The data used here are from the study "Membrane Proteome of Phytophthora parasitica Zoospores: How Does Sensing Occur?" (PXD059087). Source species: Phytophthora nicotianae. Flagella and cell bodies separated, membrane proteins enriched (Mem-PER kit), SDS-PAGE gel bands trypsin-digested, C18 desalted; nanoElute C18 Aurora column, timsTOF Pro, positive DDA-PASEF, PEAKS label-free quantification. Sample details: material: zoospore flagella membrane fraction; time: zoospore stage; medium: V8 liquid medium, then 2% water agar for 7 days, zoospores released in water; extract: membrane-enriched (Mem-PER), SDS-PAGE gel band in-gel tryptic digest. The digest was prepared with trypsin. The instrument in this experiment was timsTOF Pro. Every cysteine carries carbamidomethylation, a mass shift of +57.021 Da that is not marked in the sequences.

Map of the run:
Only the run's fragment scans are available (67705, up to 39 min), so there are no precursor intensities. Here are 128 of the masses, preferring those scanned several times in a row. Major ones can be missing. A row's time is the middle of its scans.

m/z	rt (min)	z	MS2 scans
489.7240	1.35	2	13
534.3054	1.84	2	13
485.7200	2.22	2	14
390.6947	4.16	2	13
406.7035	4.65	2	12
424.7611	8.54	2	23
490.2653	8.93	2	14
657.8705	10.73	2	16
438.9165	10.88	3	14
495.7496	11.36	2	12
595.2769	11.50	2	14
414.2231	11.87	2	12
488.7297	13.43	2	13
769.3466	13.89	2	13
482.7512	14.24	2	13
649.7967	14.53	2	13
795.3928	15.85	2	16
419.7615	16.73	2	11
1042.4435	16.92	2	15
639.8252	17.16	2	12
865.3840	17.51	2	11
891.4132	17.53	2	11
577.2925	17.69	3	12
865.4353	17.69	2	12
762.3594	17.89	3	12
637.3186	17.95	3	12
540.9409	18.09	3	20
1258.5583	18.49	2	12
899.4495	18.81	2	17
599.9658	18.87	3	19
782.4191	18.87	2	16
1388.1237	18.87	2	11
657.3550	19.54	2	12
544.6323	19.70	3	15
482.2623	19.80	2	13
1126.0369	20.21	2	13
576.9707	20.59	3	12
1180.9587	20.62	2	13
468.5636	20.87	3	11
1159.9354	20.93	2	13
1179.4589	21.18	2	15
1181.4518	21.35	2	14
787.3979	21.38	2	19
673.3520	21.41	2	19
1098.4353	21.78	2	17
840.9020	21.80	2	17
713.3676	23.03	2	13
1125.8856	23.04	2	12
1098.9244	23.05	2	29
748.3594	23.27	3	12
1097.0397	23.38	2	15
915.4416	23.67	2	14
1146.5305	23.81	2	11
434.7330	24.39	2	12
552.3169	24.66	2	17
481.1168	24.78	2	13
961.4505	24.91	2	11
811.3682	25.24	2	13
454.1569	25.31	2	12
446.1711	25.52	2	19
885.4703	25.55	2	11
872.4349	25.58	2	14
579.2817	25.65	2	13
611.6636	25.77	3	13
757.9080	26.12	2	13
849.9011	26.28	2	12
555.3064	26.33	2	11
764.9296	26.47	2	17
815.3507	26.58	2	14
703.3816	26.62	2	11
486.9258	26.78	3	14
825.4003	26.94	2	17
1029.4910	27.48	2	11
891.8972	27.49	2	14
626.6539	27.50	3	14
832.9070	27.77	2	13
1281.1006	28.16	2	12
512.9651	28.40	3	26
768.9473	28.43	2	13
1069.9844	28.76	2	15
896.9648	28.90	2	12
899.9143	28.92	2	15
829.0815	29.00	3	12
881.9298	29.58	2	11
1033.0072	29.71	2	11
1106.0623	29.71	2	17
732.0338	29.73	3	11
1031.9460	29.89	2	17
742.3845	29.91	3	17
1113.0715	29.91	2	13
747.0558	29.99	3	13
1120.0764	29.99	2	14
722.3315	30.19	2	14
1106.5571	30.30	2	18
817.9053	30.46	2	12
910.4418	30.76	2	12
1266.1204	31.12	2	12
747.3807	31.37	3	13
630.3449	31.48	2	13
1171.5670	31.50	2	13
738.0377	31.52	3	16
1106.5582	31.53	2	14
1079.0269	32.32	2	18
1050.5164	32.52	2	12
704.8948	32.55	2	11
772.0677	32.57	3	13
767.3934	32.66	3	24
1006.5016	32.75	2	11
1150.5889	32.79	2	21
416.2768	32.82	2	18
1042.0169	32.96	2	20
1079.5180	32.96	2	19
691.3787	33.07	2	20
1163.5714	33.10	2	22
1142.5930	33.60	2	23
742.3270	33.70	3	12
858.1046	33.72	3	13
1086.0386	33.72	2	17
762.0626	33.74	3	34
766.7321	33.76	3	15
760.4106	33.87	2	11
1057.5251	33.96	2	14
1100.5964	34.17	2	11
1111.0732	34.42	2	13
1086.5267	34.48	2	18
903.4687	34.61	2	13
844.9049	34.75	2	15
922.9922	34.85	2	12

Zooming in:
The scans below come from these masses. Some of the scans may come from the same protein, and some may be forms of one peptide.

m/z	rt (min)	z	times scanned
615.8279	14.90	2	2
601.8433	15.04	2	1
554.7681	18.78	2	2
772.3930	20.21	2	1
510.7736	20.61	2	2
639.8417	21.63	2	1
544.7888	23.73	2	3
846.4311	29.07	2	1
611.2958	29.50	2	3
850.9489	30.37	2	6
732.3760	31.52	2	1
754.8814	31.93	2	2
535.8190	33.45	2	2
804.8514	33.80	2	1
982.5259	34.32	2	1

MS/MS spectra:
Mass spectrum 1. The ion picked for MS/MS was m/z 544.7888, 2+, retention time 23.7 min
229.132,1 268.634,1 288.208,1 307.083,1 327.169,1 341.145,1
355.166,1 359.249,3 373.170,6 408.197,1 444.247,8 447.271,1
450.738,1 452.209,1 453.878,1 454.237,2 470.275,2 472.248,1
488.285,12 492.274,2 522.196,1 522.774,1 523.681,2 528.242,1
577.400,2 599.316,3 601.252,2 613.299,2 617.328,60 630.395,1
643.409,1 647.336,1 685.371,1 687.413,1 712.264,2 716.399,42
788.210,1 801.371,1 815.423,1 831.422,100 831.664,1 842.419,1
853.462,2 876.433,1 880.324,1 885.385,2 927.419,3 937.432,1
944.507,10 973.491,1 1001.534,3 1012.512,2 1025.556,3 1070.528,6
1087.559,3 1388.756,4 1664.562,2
Leading candidate: SGLDVEEAIR, 99%
Peak labels:
831.422	y7
617.328	y5
716.399	y6
488.285	y4
944.507	y8
444.247	a5
373.170	b4
599.316	y5-H2O
359.249	y3
1001.534	y9
454.237	b5-H2O
470.275	y4-H2O
492.274	y9-H2O 2+
801.371	b8
288.208	y2
355.166	b4-H2O
472.248	b5

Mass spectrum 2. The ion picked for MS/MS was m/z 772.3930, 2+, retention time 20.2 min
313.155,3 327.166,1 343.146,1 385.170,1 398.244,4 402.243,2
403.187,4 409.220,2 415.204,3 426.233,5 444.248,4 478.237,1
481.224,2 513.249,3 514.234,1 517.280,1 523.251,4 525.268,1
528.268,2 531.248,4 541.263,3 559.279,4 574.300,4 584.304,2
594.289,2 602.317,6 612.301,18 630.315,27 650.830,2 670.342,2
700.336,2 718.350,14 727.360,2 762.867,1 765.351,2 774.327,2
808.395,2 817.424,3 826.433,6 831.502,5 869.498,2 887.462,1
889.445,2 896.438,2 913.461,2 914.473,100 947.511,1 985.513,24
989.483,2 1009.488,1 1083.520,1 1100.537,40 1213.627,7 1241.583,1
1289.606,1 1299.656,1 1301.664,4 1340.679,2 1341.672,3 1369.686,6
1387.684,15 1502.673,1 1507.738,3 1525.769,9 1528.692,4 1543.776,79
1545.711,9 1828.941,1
Leading candidate: GVSSLDAPVSGGDVGAR, 99%
Peak labels:
914.473	y10
1543.776	p
1100.537	y12
630.315	b7
985.513	y11
612.301	b7-H2O
1387.684	y15
718.350	y8
1213.627	y13
826.433	b9
1369.686	b16
602.317	a7
426.233	b5-H2O
444.248	b5
574.300	y6
559.279	b6
403.187	internal-SSLD
817.424	y9
313.155	b4-H2O
541.263	b6-H2O
1341.672	a16
402.243	y4
727.360	b8
913.461	b10
700.336	y8-H2O
650.830	y14 2+
1241.583	b14
1009.488	b12-H2O
517.280	y5
1083.520	y12-NH3

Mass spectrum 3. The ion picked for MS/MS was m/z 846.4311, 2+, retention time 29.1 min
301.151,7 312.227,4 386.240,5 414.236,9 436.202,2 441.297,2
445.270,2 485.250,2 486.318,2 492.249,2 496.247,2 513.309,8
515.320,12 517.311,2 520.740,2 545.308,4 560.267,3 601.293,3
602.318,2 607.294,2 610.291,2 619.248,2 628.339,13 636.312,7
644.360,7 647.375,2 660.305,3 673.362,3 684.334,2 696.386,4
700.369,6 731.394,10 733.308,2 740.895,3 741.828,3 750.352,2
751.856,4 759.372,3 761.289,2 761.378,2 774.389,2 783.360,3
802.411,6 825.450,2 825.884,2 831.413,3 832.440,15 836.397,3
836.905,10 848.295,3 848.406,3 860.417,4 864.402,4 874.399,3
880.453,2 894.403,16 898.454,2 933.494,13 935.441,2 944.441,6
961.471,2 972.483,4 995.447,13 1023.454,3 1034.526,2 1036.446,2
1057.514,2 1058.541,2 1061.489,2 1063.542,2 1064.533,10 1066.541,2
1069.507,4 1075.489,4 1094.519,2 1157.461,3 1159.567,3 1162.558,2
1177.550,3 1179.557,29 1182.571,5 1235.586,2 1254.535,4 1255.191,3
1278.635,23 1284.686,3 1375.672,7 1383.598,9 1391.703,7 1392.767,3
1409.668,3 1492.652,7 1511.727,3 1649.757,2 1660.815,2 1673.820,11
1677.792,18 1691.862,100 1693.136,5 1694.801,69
Leading candidate: SGGVIVDMTTSEPSLAK, 99%
Peak labels:
1691.862	p
1179.557	y11
1278.635	y12
832.440	y8
933.494	y9
628.339	b7
515.320	y5
1064.533	y10
731.394	y7
414.236	b5
513.309	b6
1391.703	y13
301.151	b4
644.360	y6
386.240	a5
860.417	b9
312.227	internal-VIV
759.372	b8
1177.550	b12
961.471	b10
774.389	y15 2+

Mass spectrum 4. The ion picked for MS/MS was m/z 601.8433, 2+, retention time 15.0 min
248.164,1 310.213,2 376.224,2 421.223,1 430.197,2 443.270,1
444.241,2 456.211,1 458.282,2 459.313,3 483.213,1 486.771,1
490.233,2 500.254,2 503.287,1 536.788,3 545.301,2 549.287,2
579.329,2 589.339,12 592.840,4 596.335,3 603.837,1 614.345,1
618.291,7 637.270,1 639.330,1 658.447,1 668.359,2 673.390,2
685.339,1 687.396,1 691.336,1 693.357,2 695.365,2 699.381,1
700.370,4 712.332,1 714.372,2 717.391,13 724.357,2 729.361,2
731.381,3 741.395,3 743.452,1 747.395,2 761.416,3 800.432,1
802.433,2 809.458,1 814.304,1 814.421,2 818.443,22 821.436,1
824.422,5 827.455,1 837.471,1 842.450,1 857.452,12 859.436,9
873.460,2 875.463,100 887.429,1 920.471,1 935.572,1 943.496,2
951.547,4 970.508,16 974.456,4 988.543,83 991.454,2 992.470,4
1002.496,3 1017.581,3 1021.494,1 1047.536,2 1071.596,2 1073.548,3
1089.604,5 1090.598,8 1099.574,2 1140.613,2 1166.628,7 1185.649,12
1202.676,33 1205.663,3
Leading candidate: LTIGTQNVQTK, 99%
Peak labels:
875.463	y8
988.543	y9
1202.676	p
818.443	y7
717.391	y6
857.452	y8-H2O
589.339	y5
1089.604	y10
700.370	y6-NH3
592.840	p-H2O 2+
536.788	y10-NH3 2+
596.335	b6-H2O
310.213	b3-H2O
545.301	y10 2+
1071.596	y10-H2O
376.224	y3
614.345	b6
699.381	y6-H2O
809.458	b8-H2O
800.432	y7-H2O
248.164	y2
827.455	b8

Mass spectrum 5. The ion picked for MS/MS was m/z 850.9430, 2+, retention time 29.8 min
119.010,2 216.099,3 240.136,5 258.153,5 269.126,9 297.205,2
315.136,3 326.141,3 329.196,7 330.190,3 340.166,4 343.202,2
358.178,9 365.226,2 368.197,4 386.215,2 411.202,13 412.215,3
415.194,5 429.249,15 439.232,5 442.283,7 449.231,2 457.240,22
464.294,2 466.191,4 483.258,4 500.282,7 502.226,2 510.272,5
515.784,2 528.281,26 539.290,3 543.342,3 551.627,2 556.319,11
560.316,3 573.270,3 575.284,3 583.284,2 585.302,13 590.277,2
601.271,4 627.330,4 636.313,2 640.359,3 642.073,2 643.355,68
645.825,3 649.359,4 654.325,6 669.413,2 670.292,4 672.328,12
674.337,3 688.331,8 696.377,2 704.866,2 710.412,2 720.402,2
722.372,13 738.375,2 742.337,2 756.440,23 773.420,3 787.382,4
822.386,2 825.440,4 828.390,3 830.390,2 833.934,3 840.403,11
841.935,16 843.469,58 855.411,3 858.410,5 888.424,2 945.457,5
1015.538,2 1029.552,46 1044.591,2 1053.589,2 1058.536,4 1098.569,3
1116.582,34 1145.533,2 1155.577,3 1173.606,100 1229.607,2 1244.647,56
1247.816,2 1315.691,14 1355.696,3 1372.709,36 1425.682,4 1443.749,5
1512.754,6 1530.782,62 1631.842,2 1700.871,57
Leading candidate: AVSAGAAGSWSISNLGPR, 99%
Peak labels:
1173.606	y11
643.355	y6
1530.782	y16
843.469	y8
1700.871	p
1244.647	y12
1029.552	y9
1372.709	b15
1116.582	y10
528.281	b7
756.440	y7
457.240	b6
841.935	p-H2O 2+
429.249	a6
1315.691	y13
722.372	y15 2+
585.302	b8
672.328	b9
840.403	b10-H2O
556.319	y5
329.196	y3
442.283	y4
500.282	a7
654.325	b9-H2O
1512.754	y16-H2O
439.232	b6-H2O
945.457	b11
1443.749	y15
240.136	b3-H2O
858.410	b10
510.272	b7-H2O
1058.536	b12
368.197	b5-H2O
539.290	y5-NH3
216.099	internal-SAG
1155.577	y11-H2O
1098.569	y10-H2O
1355.696	y14-NH3

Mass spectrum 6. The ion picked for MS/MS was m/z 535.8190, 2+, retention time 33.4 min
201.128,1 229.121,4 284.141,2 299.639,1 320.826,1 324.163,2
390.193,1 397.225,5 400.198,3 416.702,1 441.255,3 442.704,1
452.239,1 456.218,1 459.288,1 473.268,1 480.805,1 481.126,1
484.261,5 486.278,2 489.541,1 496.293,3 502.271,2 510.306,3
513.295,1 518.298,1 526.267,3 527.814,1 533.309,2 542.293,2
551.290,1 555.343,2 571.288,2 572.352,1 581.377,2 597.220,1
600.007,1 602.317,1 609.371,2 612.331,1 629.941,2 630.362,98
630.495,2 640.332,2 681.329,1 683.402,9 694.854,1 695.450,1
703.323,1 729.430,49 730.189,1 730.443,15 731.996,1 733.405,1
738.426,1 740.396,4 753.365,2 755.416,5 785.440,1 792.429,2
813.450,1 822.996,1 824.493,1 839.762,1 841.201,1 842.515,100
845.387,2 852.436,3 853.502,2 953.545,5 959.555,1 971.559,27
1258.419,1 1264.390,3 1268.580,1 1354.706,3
Leading candidate: VEIVPWLSK, 99%
Peak labels:
842.515	y7
630.362	y5
729.430	y6
971.559	y8
397.225	internal-PWL
953.545	y8-H2O
229.121	b2
496.293	internal-IVPW
486.278	y8 2+
533.309	y4
284.141	internal-PW

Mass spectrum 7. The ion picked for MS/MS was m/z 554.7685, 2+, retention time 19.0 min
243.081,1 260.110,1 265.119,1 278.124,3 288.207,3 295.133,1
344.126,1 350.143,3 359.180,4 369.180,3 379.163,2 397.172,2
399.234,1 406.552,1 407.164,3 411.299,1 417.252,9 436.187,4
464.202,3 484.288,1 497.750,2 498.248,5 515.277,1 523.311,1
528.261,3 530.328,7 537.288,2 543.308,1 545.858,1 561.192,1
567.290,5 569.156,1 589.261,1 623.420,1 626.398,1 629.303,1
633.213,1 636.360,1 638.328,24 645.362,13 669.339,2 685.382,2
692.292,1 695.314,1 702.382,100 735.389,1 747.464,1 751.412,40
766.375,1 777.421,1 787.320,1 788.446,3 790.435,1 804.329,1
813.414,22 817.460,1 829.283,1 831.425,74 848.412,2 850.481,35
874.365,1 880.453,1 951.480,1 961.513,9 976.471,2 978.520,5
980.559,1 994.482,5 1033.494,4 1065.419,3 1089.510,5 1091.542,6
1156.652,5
Leading candidate: GGYEGDIELR, 99%
Peak labels:
702.382	y6
831.425	y7
813.414	y7-H2O
645.362	y5
417.252	y3
530.328	y4
994.482	y8
1033.494	y9-H2O
288.207	y2
407.164	b4
976.471	y8-H2O
379.163	a4
497.750	y8 2+
561.192	b6-H2O
399.234	y3-H2O
692.292	b7

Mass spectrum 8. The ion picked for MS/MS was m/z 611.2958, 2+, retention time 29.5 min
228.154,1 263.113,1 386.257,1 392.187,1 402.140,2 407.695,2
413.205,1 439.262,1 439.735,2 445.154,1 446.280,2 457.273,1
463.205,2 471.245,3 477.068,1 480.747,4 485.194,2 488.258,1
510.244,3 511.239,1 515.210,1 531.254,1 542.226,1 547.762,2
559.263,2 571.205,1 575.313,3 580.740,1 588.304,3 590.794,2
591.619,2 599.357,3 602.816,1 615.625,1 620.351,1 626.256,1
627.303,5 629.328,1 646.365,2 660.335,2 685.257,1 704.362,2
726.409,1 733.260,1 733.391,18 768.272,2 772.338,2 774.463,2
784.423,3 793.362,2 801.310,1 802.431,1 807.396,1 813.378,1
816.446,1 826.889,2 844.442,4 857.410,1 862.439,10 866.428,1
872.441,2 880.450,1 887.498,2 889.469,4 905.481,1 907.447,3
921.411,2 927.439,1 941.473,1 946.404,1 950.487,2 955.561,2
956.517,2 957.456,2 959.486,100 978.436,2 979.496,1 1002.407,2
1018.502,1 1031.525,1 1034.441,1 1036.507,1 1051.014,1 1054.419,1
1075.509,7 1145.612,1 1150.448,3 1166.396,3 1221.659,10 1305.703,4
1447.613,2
Leading candidate: unknown

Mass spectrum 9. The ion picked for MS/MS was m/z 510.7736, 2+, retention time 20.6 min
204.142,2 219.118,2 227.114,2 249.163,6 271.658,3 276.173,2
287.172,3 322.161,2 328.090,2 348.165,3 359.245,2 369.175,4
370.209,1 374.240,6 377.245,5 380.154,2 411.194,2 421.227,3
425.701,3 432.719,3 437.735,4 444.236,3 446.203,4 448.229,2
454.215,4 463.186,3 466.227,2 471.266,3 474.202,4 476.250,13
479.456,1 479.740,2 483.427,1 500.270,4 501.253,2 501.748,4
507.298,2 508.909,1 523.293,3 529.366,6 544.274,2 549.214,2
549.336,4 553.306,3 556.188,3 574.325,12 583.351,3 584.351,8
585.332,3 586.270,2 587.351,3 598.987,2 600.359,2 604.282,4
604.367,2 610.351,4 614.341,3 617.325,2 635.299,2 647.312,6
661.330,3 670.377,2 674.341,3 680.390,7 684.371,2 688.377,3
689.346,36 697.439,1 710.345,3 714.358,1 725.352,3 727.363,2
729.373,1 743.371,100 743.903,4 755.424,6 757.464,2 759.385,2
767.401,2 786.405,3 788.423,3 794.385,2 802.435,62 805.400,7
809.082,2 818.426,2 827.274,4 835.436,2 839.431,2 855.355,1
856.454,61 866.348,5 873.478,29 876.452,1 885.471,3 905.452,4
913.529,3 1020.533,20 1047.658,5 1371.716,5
Leading candidate: FALDEAVQK, 70%
Peak labels:
802.435	y7
856.454	y8-NH3
689.346	y6
873.478	y8
574.325	y5
647.312	b6
374.240	y3
219.118	b2

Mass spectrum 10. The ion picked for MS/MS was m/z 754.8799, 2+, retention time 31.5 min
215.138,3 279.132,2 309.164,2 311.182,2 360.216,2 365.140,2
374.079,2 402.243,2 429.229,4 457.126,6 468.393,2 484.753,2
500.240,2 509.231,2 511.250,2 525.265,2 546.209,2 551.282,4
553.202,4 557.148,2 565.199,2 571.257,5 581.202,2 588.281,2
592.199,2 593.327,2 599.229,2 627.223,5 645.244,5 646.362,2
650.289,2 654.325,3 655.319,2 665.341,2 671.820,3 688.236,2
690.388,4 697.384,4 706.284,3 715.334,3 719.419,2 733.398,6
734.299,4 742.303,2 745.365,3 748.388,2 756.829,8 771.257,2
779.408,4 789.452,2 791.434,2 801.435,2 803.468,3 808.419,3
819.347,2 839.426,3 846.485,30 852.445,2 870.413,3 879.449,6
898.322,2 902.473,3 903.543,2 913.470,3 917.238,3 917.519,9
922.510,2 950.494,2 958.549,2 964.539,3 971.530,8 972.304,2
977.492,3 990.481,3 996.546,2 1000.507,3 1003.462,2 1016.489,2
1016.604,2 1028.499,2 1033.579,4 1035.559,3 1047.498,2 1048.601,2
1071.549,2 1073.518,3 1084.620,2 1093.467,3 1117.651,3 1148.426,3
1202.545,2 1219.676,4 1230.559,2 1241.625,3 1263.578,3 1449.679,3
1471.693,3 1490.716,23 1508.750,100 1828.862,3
Leading candidate: unidentified

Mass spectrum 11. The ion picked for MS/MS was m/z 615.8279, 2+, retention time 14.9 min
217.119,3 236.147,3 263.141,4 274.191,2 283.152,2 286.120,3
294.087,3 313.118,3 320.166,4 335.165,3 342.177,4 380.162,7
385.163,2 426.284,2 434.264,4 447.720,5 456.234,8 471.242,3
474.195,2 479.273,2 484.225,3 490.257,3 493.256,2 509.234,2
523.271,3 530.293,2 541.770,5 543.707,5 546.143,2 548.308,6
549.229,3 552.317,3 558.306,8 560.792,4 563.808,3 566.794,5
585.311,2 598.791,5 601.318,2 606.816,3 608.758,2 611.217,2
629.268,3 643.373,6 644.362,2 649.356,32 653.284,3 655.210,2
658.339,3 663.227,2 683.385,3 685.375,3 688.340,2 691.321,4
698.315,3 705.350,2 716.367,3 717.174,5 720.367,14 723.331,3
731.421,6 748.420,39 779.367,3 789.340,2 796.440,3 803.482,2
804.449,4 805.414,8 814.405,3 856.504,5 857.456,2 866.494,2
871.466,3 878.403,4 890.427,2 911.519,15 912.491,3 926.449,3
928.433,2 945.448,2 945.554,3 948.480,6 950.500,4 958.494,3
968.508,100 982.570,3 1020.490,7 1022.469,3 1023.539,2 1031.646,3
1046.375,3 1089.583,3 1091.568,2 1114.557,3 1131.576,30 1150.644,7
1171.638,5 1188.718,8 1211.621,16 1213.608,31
Leading candidate: VYGYVTNTSVK, 99%
Peak labels:
968.508	y9
748.420	y7
649.356	y6
1131.576	y10
548.308	y5
950.500	y9-H2O
434.264	y4
263.141	b2
320.166	b3
606.816	p-H2O 2+
1114.557	y10-NH3
530.293	y5-H2O

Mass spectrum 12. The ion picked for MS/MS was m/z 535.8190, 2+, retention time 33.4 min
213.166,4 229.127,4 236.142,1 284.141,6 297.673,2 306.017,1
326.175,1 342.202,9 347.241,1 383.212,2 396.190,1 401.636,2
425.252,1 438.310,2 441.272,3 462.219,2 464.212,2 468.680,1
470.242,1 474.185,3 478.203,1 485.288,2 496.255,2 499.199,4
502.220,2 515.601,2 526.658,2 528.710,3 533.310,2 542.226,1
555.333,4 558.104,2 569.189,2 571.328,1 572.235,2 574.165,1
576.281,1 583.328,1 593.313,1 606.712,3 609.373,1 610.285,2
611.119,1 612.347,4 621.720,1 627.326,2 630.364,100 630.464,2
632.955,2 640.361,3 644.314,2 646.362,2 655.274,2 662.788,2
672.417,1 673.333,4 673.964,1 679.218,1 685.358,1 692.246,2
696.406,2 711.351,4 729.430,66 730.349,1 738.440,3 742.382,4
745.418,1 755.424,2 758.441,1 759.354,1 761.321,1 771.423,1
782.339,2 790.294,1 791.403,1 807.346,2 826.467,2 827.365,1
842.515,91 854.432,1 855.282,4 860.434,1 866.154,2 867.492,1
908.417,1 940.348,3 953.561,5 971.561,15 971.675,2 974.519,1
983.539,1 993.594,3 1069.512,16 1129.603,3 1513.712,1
Same precursor as scan 6 and at about the same time. The peaks in common include scan 6's y4, y5, y6, y7 and y8.
Leading candidate: VEIVPWLSK, 99%
Peak labels:
630.364	y5
842.515	y7
729.430	y6
971.561	y8
342.202	b3
284.141	internal-PW
953.561	y8-H2O
612.347	y5-H2O
441.272	b4
533.310	y4
383.212	internal-VPW

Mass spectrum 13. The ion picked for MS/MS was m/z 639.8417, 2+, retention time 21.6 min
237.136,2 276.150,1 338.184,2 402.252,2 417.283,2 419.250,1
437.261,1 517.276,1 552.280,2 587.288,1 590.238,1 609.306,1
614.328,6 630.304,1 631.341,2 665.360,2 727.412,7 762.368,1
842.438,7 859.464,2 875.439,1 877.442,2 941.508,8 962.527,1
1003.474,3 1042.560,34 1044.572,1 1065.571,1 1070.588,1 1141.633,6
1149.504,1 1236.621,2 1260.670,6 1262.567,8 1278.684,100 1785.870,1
Leading candidate: HVTVDLPDVAGR, 99%
Peak labels:
1278.684	p
1042.560	y10
941.508	y9
842.438	y8
727.412	y7
614.328	y6
1141.633	y11
237.136	b2
631.341	p-NH3 2+
665.360	b6
402.252	y4
877.442	b8
338.184	b3
552.280	b5
517.276	y5

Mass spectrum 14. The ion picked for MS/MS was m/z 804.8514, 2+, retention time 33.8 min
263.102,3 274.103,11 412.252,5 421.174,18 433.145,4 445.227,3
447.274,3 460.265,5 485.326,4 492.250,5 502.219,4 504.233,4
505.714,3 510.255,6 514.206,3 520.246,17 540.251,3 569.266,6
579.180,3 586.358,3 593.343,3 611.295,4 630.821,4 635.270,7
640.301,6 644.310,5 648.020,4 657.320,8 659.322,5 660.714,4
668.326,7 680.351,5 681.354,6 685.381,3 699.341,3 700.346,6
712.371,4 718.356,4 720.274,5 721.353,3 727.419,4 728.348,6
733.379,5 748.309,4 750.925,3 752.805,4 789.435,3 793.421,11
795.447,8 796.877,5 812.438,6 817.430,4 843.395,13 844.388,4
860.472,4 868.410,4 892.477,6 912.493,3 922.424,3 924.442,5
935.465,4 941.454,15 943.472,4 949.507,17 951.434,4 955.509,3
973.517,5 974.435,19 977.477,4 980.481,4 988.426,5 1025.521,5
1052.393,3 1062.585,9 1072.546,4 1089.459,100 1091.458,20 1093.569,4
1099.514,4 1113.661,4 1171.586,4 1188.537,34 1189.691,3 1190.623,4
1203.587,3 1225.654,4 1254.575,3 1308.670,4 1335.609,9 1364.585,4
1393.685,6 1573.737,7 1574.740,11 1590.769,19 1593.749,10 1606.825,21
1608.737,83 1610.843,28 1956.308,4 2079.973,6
Leading candidate: SADFVDMDAFEYAK, 99%
Peak labels:
1089.459	y9
1188.537	y10
974.435	y8
421.174	b4
520.246	b5
843.395	y7
274.103	b3
1335.609	y11
657.320	y5
635.270	b6
728.348	y6
640.301	y5-NH3
510.255	y4
492.250	y4-H2O
748.309	b7-H2O
752.805	y13-NH3 2+

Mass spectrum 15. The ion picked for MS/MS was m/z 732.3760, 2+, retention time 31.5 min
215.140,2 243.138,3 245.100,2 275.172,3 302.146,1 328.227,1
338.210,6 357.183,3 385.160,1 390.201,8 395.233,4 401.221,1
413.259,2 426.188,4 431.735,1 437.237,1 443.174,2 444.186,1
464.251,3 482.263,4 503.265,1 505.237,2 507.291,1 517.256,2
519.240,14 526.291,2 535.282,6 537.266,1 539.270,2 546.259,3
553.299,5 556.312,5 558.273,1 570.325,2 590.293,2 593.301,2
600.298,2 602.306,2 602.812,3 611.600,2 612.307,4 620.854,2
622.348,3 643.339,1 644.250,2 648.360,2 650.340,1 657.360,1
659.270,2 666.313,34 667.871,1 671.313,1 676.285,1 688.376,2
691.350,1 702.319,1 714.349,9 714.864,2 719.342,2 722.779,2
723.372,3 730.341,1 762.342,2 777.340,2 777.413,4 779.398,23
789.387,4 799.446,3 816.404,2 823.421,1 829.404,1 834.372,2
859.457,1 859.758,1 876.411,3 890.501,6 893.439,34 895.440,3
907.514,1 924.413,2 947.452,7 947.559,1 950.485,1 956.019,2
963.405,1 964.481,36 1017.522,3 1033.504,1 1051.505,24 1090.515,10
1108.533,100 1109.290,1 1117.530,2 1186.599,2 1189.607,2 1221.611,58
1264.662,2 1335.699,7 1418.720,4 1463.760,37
Leading candidate: ELLGSANLFEDGAK, 99%
Peak labels:
1108.533	y11
1221.611	y12
964.481	y9
666.313	y6
893.439	y8
1051.505	y10
779.398	y7
519.240	y5
1090.515	y11-H2O
390.201	y4
947.452	y9-NH3
338.210	b3-H2O
553.299	b6-H2O
395.233	b4-H2O
482.263	b5-H2O
275.172	y3
876.411	y8-NH3
243.138	b2
546.259	y11-NH3 2+
723.372	p-H2O 2+
517.256	y10-H2O 2+
602.306	y12-H2O 2+
215.140	a2
328.227	a3
1033.504	y10-H2O

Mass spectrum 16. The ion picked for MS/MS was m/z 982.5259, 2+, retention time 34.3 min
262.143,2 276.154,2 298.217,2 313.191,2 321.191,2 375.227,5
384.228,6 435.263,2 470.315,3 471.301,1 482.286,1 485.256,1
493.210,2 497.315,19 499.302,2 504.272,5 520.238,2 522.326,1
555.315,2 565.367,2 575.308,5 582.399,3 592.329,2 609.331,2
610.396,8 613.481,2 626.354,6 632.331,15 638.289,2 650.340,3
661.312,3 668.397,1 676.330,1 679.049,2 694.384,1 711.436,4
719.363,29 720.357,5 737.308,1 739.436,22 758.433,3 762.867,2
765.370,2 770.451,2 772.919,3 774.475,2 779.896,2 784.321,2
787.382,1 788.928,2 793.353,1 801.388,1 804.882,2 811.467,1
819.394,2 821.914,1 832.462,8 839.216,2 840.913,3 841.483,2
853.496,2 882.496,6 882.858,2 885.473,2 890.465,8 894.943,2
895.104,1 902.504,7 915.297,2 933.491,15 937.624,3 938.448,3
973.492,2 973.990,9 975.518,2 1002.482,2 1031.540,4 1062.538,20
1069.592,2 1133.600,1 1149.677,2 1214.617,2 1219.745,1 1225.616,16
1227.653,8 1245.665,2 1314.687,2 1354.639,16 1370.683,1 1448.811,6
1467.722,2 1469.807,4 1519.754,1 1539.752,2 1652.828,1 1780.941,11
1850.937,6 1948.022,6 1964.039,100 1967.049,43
Leading candidate: LAQALLEYETLSGAEIDK, 99%
Peak labels:
1964.039	p
719.363	y7
739.436	b7
1062.538	y10
497.315	b5
1225.616	y11
1354.639	y12
632.331	y6
933.491	y9
973.990	p-NH3 2+
610.396	b6
1227.653	b11-H2O
832.462	y8
890.465	y16 2+
902.504	b8
1850.937	y17
384.228	b4
375.227	y3
504.272	y4
575.308	y5
1031.540	b9
582.399	a6
885.473	b8-NH3
1467.722	y13
298.217	internal-ALL
973.492	p-H2O 2+
1245.665	b11
262.143	y2
313.191	b3
1314.687	b12-H2O

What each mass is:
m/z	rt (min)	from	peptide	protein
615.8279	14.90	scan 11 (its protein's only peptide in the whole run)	VYGYVTNTSVK	Trafficking protein particle complex subunit 2-like protein (A0A0W8C8A5) (rests on one peptide)
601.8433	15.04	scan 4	LTIGTQNVQTK	Uncharacterized protein (W2JRZ4)
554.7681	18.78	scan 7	GGYEGDIELR	Uncharacterized protein (W2JRZ4)
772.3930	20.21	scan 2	GVSSLDAPVSGGDVGAR	2-hydroxy-3-oxopropionate reductase (W2NLP9)
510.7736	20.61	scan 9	FALDEAVQK (uncertain)	AAA+ ATPase domain-containing protein (W2NS32), if the peptide is right
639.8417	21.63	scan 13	HVTVDLPDVAGR	AAA+ ATPase domain-containing protein (W2NS32)
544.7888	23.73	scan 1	SGLDVEEAIR	2-hydroxy-3-oxopropionate reductase (W2NLP9)
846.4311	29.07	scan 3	SGGVIVDMTTSEPSLAK	2-hydroxy-3-oxopropionate reductase (W2NLP9)
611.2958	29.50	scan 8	unknown	-
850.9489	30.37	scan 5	AVSAGAAGSWSISNLGPR	2-hydroxy-3-oxopropionate reductase (W2NLP9)
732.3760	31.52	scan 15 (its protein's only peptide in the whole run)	ELLGSANLFEDGAK	Uncharacterized protein (W2NAE0) (rests on one peptide)
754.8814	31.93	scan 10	unknown	-
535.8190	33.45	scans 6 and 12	VEIVPWLSK	Uncharacterized protein (W2JRZ4)
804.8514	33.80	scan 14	SADFVDMDAFEYAK	AAA+ ATPase domain-containing protein (W2NS32)
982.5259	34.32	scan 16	LAQALLEYETLSGAEIDK	AAA+ ATPase domain-containing protein (W2NS32)

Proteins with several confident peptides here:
- Scans 1, 2, 3 and 5: 4 peptides of 2-hydroxy-3-oxopropionate reductase (L914_06198, W2NLP9). These scans cover residues 93-109, 119-135 and 201-228 of its 300 residues.
- Scans 4, 6, 7 and 12: 3 peptides of Uncharacterized protein (L916_01296, W2JRZ4). These scans cover residues 435-445 and 491-509 of its 857 residues.
- Scans 13, 14 and 16: 3 peptides of AAA+ ATPase domain-containing protein (L914_05486, W2NS32). These scans cover residues 378-389, 438-451 and 624-641 of its 654 residues. Scan 9 may belong here too.